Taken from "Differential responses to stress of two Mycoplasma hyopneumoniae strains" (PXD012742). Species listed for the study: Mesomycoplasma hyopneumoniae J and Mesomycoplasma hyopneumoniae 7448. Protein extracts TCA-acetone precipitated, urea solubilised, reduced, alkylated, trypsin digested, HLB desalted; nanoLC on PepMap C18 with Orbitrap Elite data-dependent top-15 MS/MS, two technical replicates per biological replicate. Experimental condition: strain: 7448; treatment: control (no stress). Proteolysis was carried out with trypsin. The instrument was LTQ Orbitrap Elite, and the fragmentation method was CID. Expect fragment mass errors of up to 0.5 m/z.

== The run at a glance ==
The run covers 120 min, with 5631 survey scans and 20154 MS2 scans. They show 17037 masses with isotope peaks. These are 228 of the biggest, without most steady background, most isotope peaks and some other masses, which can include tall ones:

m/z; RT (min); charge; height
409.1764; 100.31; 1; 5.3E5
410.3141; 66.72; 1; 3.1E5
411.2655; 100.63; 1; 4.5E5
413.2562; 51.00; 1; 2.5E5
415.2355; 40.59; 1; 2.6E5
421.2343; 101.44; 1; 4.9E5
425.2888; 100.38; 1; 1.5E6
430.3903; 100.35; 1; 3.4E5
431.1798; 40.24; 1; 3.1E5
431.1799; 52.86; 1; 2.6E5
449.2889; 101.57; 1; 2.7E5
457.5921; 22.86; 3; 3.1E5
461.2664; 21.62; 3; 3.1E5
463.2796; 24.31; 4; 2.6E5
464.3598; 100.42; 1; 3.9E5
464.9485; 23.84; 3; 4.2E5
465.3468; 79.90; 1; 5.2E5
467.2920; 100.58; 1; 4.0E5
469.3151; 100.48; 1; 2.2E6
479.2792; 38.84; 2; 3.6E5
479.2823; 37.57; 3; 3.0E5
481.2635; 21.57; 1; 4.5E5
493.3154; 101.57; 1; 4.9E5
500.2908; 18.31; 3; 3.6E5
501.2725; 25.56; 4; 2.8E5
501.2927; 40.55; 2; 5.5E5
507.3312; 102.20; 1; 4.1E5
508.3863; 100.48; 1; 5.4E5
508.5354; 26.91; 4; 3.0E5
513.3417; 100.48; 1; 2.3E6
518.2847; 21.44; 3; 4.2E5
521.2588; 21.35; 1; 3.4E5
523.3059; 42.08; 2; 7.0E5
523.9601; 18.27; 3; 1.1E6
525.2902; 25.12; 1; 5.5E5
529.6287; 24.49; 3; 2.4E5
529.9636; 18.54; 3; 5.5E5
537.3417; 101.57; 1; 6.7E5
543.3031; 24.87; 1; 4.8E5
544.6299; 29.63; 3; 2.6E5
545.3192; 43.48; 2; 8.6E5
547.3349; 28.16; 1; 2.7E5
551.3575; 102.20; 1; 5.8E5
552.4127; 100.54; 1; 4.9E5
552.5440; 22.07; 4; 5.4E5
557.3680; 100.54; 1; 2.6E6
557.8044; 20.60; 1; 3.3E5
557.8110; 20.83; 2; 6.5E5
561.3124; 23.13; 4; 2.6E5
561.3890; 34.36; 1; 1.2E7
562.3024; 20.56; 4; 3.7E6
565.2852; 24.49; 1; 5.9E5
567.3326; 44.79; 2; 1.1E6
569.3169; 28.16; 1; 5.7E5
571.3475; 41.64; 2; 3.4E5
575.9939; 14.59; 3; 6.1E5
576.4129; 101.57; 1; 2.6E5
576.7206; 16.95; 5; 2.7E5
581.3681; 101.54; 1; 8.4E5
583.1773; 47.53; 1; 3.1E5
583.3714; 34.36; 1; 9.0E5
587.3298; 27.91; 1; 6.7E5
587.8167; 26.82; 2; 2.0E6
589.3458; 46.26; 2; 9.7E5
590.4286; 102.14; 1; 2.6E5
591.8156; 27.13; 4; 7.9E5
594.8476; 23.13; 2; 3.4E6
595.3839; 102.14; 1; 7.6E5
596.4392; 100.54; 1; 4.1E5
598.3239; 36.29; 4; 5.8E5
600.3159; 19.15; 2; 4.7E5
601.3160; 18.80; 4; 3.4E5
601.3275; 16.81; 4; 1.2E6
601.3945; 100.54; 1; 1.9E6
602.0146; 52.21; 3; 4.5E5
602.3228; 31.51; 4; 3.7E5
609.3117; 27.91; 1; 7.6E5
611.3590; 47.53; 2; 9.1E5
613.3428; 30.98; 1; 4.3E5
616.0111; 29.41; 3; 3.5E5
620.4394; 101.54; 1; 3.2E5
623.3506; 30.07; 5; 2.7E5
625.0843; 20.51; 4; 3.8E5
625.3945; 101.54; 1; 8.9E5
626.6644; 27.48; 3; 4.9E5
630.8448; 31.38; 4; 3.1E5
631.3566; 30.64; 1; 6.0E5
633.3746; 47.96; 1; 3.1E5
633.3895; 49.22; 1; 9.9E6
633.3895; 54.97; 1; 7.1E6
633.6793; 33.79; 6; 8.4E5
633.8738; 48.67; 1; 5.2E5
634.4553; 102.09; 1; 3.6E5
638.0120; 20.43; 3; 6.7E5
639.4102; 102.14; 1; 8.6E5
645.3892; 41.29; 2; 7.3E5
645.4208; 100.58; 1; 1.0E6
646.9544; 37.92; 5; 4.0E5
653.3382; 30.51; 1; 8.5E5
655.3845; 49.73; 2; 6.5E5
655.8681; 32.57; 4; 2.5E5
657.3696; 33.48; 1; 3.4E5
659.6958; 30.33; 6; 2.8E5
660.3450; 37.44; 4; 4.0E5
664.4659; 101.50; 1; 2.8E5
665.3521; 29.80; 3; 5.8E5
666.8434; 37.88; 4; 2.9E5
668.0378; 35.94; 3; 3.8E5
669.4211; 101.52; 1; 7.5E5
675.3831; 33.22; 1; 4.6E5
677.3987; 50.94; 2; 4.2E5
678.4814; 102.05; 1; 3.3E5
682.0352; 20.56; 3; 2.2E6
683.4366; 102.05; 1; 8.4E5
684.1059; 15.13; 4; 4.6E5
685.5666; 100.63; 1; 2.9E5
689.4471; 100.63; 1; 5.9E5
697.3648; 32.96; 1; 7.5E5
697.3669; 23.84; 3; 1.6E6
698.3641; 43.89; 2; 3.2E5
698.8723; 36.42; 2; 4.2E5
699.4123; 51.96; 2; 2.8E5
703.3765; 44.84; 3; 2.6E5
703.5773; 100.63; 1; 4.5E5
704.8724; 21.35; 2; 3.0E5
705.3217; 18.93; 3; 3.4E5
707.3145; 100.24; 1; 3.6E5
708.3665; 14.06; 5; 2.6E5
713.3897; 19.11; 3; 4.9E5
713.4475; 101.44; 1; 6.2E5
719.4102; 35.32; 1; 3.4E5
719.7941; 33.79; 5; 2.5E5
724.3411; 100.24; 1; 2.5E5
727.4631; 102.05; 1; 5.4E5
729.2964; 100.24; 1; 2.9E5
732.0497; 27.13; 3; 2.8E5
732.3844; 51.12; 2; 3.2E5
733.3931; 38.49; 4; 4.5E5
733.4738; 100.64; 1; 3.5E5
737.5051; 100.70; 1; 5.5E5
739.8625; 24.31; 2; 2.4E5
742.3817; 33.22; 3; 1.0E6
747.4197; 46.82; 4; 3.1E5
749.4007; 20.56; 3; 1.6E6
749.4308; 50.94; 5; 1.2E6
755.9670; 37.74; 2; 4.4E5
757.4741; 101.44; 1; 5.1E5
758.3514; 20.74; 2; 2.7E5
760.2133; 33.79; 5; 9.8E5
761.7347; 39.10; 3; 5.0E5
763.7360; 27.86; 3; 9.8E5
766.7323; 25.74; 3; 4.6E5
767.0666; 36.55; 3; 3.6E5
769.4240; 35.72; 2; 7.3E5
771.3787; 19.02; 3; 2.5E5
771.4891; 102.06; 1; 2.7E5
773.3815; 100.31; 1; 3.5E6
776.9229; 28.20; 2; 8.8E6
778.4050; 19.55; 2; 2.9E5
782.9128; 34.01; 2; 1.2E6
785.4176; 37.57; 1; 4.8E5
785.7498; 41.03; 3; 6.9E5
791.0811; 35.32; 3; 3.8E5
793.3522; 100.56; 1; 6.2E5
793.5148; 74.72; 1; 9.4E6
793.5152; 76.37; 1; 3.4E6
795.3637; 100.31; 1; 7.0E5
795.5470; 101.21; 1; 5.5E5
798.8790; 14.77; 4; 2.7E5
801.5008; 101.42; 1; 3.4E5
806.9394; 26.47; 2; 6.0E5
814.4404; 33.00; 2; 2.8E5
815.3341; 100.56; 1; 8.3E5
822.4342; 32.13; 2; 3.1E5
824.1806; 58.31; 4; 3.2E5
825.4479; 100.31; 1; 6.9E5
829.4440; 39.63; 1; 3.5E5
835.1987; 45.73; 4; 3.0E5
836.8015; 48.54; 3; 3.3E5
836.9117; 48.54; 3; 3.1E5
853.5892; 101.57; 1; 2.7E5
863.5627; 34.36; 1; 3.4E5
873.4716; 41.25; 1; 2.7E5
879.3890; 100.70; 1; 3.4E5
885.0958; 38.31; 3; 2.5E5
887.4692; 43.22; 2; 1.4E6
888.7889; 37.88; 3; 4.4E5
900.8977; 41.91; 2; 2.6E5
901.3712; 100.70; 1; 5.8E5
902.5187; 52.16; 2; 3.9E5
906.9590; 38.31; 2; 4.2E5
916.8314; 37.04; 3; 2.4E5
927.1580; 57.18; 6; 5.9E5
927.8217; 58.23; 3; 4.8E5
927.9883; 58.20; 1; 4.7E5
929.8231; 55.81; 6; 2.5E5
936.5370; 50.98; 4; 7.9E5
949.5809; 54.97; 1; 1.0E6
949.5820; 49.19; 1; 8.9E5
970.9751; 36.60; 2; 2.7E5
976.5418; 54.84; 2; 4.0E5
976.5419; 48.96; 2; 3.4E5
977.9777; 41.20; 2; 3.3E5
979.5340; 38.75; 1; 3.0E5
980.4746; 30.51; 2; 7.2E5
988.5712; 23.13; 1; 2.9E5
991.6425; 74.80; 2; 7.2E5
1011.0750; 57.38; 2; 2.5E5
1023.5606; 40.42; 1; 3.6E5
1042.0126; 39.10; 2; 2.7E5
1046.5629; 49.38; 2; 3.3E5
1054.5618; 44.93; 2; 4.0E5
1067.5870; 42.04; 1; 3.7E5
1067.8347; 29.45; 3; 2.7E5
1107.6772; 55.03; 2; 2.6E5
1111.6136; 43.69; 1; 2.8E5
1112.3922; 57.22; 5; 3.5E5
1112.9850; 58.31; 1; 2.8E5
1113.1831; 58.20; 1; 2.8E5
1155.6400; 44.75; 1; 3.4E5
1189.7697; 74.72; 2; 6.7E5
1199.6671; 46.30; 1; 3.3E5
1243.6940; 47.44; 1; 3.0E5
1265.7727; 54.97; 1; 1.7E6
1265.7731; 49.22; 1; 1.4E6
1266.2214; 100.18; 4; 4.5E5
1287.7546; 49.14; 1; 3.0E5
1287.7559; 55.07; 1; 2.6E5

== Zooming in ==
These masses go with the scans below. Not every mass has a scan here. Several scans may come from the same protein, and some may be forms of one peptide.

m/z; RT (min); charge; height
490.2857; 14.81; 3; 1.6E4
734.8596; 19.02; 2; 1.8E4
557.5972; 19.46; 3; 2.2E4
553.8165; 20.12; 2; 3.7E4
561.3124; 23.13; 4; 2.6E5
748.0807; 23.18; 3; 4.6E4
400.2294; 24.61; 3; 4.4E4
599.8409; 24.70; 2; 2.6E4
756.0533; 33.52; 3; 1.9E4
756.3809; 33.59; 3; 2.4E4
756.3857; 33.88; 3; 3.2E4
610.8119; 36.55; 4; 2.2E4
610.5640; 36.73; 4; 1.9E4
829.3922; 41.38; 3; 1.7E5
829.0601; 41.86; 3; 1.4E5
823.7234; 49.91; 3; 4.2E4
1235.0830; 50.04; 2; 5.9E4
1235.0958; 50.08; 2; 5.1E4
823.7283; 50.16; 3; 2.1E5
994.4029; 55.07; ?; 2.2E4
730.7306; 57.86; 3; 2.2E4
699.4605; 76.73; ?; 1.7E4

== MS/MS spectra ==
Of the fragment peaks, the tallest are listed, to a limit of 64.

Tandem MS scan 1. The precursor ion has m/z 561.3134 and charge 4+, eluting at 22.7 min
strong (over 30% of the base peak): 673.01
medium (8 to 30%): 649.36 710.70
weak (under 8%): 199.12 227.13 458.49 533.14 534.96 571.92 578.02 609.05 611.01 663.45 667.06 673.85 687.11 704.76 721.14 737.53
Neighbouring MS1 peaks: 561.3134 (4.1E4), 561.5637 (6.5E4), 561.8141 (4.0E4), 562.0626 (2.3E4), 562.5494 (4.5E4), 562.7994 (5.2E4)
Possible sequences:
1. ILADVEKTPNGAIKVDQFQR (90%)
Source protein: NADH oxidase (nox, Q4A8T0)
Fragment matches: 673.01 y18+++, 649.36 y17+++, 710.70 y19+++, 611.01 y16+++, 458.49 y12+++, 227.13 b2, 199.12 a2

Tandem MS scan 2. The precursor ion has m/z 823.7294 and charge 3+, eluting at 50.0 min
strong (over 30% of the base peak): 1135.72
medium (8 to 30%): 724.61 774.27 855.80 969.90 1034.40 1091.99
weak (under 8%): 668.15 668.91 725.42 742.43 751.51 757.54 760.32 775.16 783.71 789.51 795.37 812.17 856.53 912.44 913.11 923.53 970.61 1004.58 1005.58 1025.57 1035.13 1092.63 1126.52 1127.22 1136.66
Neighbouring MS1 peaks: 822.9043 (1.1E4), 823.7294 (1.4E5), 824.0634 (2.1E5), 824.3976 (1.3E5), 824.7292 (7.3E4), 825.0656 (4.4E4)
Possible sequences:
1. SLSDEDLYVIGDSAAMFHNVTGK (90%)
Source protein: NADH oxidase (nox, Q4A8T0)
Fragment matches: 855.80 y16++, 969.90 y18++, 1091.99 y20++, 774.27 y15++, 724.61 y14++ or b14-H2O++, 1034.40 y19++, 668.15 y13++

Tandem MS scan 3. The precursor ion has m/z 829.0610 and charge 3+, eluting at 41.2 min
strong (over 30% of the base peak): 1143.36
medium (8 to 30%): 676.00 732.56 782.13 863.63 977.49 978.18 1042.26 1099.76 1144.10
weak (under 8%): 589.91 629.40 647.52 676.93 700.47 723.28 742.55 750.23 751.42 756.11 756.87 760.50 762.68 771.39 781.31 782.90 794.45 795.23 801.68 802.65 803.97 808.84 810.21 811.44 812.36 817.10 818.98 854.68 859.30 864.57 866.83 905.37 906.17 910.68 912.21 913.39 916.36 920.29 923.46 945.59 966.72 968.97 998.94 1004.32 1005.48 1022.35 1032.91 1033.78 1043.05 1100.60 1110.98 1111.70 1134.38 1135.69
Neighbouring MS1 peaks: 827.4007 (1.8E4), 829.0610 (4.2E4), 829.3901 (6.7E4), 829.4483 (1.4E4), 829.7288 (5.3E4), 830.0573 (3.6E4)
Relative to scan 2, this peptide measures about 15.99 Da heavier. Moved by the same mass, divided by the ion's charge: that scan's y13++ to 676.00, y15++ to 782.13, y16++ to 863.63, y18++ to 977.49, y19++ to 1042.26.
Possible sequences:
1. SLSDEDLYVIGDSAAM[Oxidation]FHNVTGK (98%)
Source protein: NADH oxidase (nox, Q4A8T0)
Fragment matches: 1143.36 y21++, 863.63 y16++, 782.13 y15++, 1099.76 y20++, 732.56 y14++, 676.00 y13++, 977.49 y18++, 1042.26 y19++, 920.29 y17++, 647.52 y12++, 589.91 y11++

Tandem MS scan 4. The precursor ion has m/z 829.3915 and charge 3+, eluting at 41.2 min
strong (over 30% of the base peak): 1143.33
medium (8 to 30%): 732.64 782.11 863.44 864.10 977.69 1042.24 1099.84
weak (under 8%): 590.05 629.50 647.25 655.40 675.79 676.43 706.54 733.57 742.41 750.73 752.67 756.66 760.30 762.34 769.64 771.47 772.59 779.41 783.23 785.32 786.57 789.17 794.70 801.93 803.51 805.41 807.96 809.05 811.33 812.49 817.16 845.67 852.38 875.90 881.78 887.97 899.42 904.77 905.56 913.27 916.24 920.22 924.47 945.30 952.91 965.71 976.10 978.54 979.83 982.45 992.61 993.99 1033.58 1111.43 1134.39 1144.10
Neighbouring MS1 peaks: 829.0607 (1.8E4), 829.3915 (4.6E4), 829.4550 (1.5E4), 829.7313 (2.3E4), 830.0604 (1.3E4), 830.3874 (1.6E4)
Possible sequences:
1. SLSDEDLYVIGDSAAM[Oxidation]FHNVTGK as its M+1 isotope (80%)
2. SLSDEDLYVIGDSAAM[Oxidation]FHN[Deamidated]VTGK (20%)
Source protein: NADH oxidase (nox, Q4A8T0)
Fragment matches (best match): 1143.33 y21++, 782.11 y15++, 1099.84 y20++, 863.44 y16++, 977.69 y18++, 732.64 y14++, 1042.24 y19++, 675.79 y13++, 760.30 b7

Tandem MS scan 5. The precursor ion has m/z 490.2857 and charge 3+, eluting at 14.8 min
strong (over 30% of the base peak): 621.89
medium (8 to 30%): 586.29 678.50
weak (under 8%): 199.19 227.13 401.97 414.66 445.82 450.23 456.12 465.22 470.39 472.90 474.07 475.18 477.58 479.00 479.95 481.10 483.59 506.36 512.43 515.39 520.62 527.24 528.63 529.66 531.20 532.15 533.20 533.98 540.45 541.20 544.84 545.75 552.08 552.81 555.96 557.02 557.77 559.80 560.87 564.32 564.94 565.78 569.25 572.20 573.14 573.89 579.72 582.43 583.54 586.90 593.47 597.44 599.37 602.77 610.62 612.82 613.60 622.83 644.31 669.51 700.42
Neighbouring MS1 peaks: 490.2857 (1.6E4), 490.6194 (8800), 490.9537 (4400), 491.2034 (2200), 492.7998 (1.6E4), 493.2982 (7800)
Possible sequences:
1. ILADVEKTPNGAIK (99%)
Source protein: NADH oxidase (nox, Q4A8T0)
Fragment matches: 621.89 y12++, 678.50 y13++, 586.29 y11++, 199.19 a2, 227.13 b2, 599.37 y6

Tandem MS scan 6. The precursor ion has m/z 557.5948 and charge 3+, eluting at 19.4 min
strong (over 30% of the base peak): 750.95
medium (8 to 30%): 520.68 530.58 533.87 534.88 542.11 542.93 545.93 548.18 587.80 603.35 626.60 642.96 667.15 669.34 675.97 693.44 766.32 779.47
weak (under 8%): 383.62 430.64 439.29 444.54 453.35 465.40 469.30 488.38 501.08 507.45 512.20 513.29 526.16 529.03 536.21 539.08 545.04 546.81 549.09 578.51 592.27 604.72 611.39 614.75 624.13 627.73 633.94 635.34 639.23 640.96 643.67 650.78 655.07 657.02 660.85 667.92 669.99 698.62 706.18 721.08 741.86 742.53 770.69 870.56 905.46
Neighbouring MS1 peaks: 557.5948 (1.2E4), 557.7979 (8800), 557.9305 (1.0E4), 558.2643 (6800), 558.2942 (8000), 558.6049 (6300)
Possible sequences:
1. GLDGRDQYYDEIAR (99%)
Source protein: Uncharacterized protein (MHP7448_0566, Q4A7F9)
Fragment matches: 750.95 y12++, 603.35 y5, 534.88 b9++, 693.44 y11++, 766.32 y6, 488.38 y4, 905.46 b8

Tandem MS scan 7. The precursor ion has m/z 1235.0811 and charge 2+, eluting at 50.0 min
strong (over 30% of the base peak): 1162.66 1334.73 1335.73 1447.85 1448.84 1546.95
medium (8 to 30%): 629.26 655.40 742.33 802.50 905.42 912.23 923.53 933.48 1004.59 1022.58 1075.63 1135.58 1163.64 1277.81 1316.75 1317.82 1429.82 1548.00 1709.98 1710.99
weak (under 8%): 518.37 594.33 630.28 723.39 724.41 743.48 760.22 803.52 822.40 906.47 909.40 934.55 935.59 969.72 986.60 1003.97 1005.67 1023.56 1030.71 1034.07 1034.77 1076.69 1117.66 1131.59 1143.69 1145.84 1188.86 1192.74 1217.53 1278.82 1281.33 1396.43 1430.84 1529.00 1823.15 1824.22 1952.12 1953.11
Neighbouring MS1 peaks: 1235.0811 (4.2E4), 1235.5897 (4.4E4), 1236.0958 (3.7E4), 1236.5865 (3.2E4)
Compared with scan 3, the neutral mass is about 16.01 Da lighter. Shifted by that mass, divided by the ion's charge: that scan's y14++ to 724.41, y17++ to 912.23, y18++ to 969.72.
Possible sequences:
1. SLSDEDLYVIGDSAAMFHNVTGK (99%)
Source protein: NADH oxidase (nox, Q4A8T0)
Fragment matches: 1334.73 y13, 1447.85 y14, 1335.73 y13 M+1, 1162.66 y11, 1546.95 y15, 1448.84 y14 M+1, 1548.00 y15 M+1, 1004.59 y9 or b9-H2O, 1709.98 y16, 1135.58 b10, 905.42 b8-H2O, 802.50 y7, 742.33 b7-H2O, 1022.58 b9, 933.48 y8, 1277.81 y12, 629.26 b6-H2O, 1163.64 y11 M+1, 1710.99 y16 M+1, 1075.63 y10, 923.53 b8, 1316.75 y13-H2O, 655.40 y6, 1317.82 y13-H2O M+1, 912.23 y17++, 1429.82 y14-H2O, 803.52 y7 M+1, 1117.66 b10-H2O, 969.72 y18++, 1823.15 y17, 1952.12 b18, 1278.82 y12 M+1, 934.55 y8 M+1, 1824.22 y17 M+1, 724.41 y14++, 743.48 b7-H2O M+1, 986.60 y9-H2O, 1192.74 b11, 518.37 y5, 1076.69 y10 M+1, 1023.56 b9 M+1, 630.28 b6-H2O M+1, 1529.00 y15-H2O, 1953.11 b18 M+1

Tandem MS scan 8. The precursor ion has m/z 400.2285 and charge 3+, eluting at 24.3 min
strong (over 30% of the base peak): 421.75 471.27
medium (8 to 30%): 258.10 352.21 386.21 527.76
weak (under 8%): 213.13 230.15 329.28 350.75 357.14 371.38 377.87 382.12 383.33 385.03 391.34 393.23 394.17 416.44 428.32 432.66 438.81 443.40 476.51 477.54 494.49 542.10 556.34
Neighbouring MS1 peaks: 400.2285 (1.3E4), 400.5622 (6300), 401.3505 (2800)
Possible sequences:
1. SGIVAAFHLAGR (99%)
Source protein: NADH oxidase (nox, Q4A8T0)
Fragment matches: 471.27 y9++, 421.75 y8++, 352.21 y10+++, 527.76 y10++, 258.10 b3, 386.21 y7++, 357.14 b4, 350.75 y6++, 556.34 y11++, 329.28 a4, 383.33 b8-H2O++

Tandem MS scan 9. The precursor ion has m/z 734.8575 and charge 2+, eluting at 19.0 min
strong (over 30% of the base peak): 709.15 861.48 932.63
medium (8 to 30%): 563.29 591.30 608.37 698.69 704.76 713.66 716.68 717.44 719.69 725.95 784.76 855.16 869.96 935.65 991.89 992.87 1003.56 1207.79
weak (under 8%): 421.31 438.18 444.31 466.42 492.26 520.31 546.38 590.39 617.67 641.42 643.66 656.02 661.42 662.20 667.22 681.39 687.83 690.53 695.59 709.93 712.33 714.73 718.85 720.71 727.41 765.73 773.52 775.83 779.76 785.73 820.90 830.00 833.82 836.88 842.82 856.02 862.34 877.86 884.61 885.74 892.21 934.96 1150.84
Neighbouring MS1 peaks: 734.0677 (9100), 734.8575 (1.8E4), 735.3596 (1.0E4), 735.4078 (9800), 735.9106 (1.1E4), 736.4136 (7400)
Possible sequences:
1. FNGFAAPESATSAAK (99%)
Source protein: Ascorbate-specific PTS system EIIC component (sgaT, Q4A7Z2)
Fragment matches: 861.48 y9, 932.63 y10, 1003.56 y11, 725.95 p-H2O++, 591.30 b6-NH3, 608.37 b6, 1207.79 y13, 590.39 b6-H2O, 520.31 b5-NH3, 862.34 y9 M+1, 466.42 b4

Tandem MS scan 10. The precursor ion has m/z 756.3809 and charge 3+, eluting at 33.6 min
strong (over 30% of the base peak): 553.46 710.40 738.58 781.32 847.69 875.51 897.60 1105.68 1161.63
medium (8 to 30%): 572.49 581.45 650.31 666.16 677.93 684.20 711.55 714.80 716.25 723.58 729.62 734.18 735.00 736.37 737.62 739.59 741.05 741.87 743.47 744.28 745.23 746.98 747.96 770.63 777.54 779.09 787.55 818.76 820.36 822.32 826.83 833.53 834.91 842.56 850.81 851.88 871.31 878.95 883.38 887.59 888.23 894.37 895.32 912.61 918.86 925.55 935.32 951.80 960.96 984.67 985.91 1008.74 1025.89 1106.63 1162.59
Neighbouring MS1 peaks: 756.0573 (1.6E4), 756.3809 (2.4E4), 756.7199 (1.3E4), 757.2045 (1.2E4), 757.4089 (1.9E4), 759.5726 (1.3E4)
Possible sequences:
1. SEEFSLKNPEPNIASATYLR as its M+1 isotope (90%)
Source protein: tRNA(Met) cytidine acetate ligase (tmcAL, Q4A898)
Fragment matches: 553.46 y10++, 1161.63 b10, 781.32 y7, 1105.68 y10, 710.40 y6, 581.45 b10++, 743.47 b13++, 887.59 y16++, 1025.89 y18++, 787.55 y14++, 711.55 y6 M+1, 894.37 y8, 723.58 y13++, 1008.74 y9, 960.96 y17++, 1162.59 b10 M+1, 1106.63 y10 M+1

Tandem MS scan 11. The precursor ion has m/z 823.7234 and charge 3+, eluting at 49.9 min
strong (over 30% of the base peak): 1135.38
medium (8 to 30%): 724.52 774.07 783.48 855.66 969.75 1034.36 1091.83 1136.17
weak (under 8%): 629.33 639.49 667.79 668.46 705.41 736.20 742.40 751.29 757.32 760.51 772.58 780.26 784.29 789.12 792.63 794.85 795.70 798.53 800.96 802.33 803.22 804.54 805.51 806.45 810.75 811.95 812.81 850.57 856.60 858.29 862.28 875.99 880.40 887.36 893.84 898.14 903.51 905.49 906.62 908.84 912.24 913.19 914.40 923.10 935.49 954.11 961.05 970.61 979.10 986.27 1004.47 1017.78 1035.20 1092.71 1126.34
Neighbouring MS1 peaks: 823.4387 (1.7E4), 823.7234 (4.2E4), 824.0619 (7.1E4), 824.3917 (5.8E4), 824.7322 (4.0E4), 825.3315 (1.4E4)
The same neutral mass as scan 7, in a different charge state and at about the same time. Recurring here: scan 7's y7, y17++ and y18++.
Possible sequences:
1. SLSDEDLYVIGDSAAMFHNVTGK (99%)
Source protein: NADH oxidase (nox, Q4A8T0)
Fragment matches: 1135.38 b10 or y21++, 855.66 y16++, 969.75 y18++, 1091.83 y20++, 1034.36 y19++, 774.07 y15++, 724.52 y14++ or b14-H2O++, 912.24 y17++, 667.79 y13++, 905.49 b8-H2O, 802.33 y7, 742.40 b7-H2O, 906.62 b8-H2O M+1, 803.22 y7 M+1

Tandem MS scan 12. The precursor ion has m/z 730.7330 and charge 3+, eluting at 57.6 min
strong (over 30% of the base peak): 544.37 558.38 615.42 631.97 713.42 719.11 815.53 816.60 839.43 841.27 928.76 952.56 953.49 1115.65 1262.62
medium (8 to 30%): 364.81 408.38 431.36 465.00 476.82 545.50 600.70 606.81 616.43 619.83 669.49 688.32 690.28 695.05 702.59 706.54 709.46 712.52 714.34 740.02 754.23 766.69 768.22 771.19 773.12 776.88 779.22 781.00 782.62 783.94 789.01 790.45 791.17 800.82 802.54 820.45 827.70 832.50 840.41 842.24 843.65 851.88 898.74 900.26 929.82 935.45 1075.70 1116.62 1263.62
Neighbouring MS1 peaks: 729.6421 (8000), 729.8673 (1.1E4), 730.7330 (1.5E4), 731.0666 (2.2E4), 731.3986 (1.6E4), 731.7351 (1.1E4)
Possible sequences:
1. [Gln->pyro-Glu]-QFNHTEVIYFLSLAIQKR (99%)
Source protein: NADH oxidase (nox, Q4A8T0)
Fragment matches: 615.42 y5, 815.53 y7, 841.27 y14++, 952.56 b8, 1115.65 b9, 544.37 y4, 816.60 y7 M+1, 631.97 b10++, 1262.62 b10, 928.76 y8, 839.43 b7, 558.38 b9++, 953.49 b8 M+1, 1116.62 b9 M+1, 616.43 y5 M+1, 790.45 y13++, 431.36 y3, 619.83 y10++, 1263.62 b10 M+1, 545.50 y4 M+1, 840.41 b7 M+1, 465.00 y8++, 1075.70 y9, 935.45 b8-NH3 or b16-H2O++, 476.82 b8++, 364.81 y6++, 929.82 y8 M+1

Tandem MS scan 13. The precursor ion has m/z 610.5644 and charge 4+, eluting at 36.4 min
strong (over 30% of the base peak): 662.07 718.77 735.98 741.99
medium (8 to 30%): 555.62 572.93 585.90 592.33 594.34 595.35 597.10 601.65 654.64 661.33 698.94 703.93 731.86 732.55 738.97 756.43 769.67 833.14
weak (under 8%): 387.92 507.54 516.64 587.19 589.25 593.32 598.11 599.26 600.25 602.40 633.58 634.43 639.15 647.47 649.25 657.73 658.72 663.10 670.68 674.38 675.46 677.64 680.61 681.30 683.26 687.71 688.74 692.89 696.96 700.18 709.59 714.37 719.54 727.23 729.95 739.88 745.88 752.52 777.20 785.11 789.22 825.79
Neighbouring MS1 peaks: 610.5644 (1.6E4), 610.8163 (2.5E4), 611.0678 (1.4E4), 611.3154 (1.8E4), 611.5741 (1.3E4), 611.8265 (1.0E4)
Possible sequences:
1. SEENSNKLTEYIQELGTKVEK (99%)
Source protein: Protein P97-copy 2 (MHP7448_0108, Q4A8Q6)
Fragment matches: 741.99 y19+++, 718.77 y12++, 756.43 y7-H2O, 698.94 y18+++, 654.64 y11++, 769.67 y13++, 661.33 y6 or b6, 572.93 y10++

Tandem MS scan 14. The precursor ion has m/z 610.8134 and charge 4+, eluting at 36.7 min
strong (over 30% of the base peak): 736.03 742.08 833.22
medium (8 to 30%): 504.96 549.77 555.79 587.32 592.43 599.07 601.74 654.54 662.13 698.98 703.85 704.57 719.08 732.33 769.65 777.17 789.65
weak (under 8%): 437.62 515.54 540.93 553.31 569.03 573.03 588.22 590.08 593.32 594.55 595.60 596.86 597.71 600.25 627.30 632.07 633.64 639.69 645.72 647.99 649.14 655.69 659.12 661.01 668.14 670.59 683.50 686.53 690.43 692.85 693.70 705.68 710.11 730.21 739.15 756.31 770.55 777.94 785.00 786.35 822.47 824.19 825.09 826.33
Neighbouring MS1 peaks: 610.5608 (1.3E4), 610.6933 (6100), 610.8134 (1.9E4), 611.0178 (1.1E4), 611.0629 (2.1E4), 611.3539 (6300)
Possible sequences:
1. SEENSNKLTEYIQELGTKVEK as its M+1 isotope (75%)
Source protein: Protein P97-copy 2 (MHP7448_0108, Q4A8Q6), if the peptide is right
Fragment matches: 742.08 y19+++, 833.22 b14++, 654.54 y11++, 769.65 y13++, 719.08 y12++, 704.57 b12++

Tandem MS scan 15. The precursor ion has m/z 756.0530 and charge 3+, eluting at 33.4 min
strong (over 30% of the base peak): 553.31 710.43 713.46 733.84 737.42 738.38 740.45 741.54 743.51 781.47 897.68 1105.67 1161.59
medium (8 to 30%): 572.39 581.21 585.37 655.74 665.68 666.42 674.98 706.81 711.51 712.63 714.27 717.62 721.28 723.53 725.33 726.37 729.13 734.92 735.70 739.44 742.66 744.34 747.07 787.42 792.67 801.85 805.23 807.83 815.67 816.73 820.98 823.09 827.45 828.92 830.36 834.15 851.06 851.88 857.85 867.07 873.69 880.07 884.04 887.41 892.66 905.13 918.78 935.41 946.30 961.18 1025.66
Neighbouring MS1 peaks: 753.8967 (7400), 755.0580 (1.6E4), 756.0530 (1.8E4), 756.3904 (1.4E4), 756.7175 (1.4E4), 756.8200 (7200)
Possible sequences:
1. SEEFSLKNPEPNIASATYLR (99%)
Source protein: tRNA(Met) cytidine acetate ligase (tmcAL, Q4A898)
Fragment matches: 553.31 y10++, 1105.67 y10, 743.51 b13++, 1161.59 b10, 781.47 y7, 710.43 y6, 723.53 y13++, 787.42 y14++, 666.42 y12++, 1025.66 y18++, 711.51 y6 M+1, 935.41 b8, 961.18 y17++

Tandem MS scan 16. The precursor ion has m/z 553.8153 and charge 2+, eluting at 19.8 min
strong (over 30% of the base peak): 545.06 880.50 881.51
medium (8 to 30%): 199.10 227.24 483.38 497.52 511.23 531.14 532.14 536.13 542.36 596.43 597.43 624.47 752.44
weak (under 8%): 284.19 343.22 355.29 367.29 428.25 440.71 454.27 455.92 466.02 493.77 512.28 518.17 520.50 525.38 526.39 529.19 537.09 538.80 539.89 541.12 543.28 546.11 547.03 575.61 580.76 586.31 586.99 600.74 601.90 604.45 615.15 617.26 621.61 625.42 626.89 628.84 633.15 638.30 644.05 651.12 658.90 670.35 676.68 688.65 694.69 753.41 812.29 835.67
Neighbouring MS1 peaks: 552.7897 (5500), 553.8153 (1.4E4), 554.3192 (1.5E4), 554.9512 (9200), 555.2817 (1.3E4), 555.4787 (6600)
Possible sequences:
1. LLGAQIGSYGK (99%)
Source protein: NADH oxidase (nox, Q4A8T0)
Fragment matches: 880.50 y9, 881.51 y9 M+1, 545.06 p-H2O++, 511.23 y5, 199.10 a2, 497.52 y10++, 752.44 y7, 596.43 b6, 227.24 b2, 624.47 y6, 483.38 b5, 597.43 b6 M+1, 512.28 y5 M+1, 753.41 y7 M+1, 284.19 b3, 355.29 b4, 454.27 y4, 367.29 y3

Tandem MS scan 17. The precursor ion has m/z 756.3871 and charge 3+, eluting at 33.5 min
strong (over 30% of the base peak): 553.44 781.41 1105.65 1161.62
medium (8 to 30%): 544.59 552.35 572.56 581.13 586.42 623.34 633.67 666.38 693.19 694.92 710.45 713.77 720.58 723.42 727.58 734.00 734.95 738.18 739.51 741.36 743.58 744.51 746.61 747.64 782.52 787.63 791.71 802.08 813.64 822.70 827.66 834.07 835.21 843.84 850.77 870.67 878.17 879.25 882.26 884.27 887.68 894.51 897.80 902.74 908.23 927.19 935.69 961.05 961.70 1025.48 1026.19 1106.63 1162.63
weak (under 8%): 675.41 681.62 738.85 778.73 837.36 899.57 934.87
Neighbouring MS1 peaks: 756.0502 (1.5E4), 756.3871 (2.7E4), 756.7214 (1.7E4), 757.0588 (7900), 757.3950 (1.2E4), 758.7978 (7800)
Possible sequences:
1. SEEFSLKNPEPNIASATYLR as its M+1 isotope (99%)
Source protein: tRNA(Met) cytidine acetate ligase (tmcAL, Q4A898)
Fragment matches: 553.44 y10++, 1161.62 b10, 781.41 y7, 1105.65 y10, 743.58 b13++, 787.63 y14++, 887.68 y16++, 710.45 y6, 1106.63 y10 M+1, 1162.63 b10 M+1, 723.42 y13++, 552.35 y4, 822.70 b15++, 666.38 y12++, 623.34 y5, 894.51 y8, 782.52 y7 M+1, 961.05 y17++, 1025.48 y18++, 899.57 b17-H2O++, 675.41 b6-H2O

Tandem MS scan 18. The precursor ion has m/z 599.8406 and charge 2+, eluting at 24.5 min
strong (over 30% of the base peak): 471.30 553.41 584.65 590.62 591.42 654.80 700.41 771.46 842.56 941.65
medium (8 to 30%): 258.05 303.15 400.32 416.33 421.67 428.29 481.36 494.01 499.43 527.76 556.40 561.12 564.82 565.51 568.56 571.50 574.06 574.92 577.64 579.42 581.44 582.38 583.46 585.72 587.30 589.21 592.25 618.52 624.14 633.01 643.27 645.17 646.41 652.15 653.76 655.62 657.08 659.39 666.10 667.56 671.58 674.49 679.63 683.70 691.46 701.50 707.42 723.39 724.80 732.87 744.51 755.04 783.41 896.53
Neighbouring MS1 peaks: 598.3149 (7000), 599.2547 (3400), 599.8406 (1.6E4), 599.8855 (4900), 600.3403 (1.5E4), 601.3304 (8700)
Possible sequences:
1. SGIVAAFHLAGR (99%)
Source protein: NADH oxidase (nox, Q4A8T0)
Fragment matches: 842.56 y8, 700.41 y6, 771.46 y7, 471.30 y9++, 553.41 y5, 590.62 p-H2O++, 941.65 y9, 556.40 y11++, 416.33 y4, 896.53 b9, 481.36 b6-H2O, 646.41 b7, 400.32 a5, 499.43 b6, 701.50 y6 M+1, 303.15 y3, 428.29 b5, 783.41 b8

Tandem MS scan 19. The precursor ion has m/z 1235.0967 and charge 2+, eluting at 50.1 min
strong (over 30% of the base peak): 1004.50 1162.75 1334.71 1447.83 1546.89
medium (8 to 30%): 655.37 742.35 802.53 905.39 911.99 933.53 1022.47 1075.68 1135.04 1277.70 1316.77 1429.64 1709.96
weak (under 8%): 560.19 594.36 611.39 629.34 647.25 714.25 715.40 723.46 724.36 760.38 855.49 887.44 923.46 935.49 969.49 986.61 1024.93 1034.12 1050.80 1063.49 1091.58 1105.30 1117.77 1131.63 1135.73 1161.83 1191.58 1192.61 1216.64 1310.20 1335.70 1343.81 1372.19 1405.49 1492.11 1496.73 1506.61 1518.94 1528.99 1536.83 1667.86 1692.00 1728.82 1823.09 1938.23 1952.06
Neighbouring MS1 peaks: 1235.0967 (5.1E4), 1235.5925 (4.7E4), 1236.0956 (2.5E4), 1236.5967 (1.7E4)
The same neutral mass as scan 2, in a different charge state and at about the same time. The peaks in common include scan 2's y16++, y18++, y19++ and y20++.
Possible sequences:
1. SLSDEDLYVIGDSAAMFHNVTGK (99%)
Source protein: NADH oxidase (nox, Q4A8T0)
Fragment matches: 1334.71 y13, 1447.83 y14, 1546.89 y15, 1162.75 y11, 1004.50 y9 or b9-H2O, 1709.96 y16, 905.39 b8-H2O, 1075.68 y10, 802.53 y7, 933.53 y8, 1277.70 y12, 1135.04 y21++, 742.35 b7-H2O, 655.37 y6, 1022.47 b9, 1316.77 y13-H2O, 911.99 y17++, 1823.09 y17, 1034.12 y19++, 629.34 b6-H2O, 923.46 b8, 1135.73 b10, 1117.77 b10-H2O, 855.49 y16++, 969.49 y18++, 1192.61 b11, 1528.99 y15-H2O, 1518.94 b15-H2O, 1091.58 y20++, 986.61 y9-H2O, 760.38 b7, 1952.06 b18, 1667.86 b16, 1692.00 y16-H2O, 1335.70 y13 M+1, 1536.83 b15, 647.25 b6, 1191.58 y22++

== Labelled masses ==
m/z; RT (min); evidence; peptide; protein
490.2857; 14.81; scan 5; ILADVEKTPNGAIK; nox
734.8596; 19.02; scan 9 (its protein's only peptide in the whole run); FNGFAAPESATSAAK; sgaT (rests on one peptide)
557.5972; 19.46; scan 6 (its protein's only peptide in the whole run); GLDGRDQYYDEIAR; Uncharacterized protein (Q4A7F9) (rests on one peptide)
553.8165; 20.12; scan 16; LLGAQIGSYGK; nox
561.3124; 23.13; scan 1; ILADVEKTPNGAIKVDQFQR; nox
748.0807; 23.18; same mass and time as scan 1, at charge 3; ILADVEKTPNGAIKVDQFQR; nox
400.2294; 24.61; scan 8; SGIVAAFHLAGR; nox
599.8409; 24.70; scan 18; SGIVAAFHLAGR; nox
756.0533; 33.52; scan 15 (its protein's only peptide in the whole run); SEEFSLKNPEPNIASATYLR; tmcAL (rests on one peptide)
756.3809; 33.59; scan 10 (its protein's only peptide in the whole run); SEEFSLKNPEPNIASATYLR as its M+1 isotope; tmcAL (rests on one peptide)
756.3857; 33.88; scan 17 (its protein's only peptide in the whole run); SEEFSLKNPEPNIASATYLR as its M+1 isotope; tmcAL (rests on one peptide)
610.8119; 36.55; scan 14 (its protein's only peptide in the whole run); SEENSNKLTEYIQELGTKVEK as its M+1 isotope (uncertain); Protein P97-copy 2 (Q4A8Q6), if the peptide is right (rests on one peptide)
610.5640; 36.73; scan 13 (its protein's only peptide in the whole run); SEENSNKLTEYIQELGTKVEK; Protein P97-copy 2 (Q4A8Q6) (rests on one peptide)
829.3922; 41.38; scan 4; SLSDEDLYVIGDSAAM[Oxidation]FHNVTGK as its M+1 isotope (uncertain); nox
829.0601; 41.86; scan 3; SLSDEDLYVIGDSAAM[Oxidation]FHNVTGK; nox
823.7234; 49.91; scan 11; SLSDEDLYVIGDSAAMFHNVTGK; nox
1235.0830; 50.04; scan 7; SLSDEDLYVIGDSAAMFHNVTGK; nox
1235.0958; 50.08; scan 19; SLSDEDLYVIGDSAAMFHNVTGK; nox
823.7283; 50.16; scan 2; SLSDEDLYVIGDSAAMFHNVTGK; nox
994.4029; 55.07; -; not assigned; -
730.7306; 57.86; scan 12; [Gln->pyro-Glu]-QFNHTEVIYFLSLAIQKR; nox
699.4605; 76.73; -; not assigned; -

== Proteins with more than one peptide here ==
- Scans 1, 2, 3, 4, 5, 7, 8, 11, 12, 16, 18 and 19: 6 peptides of NADH oxidase (nox, Q4A8T0). These scans cover residues 253-295, 308-319 and 391-419 of its 460 residues.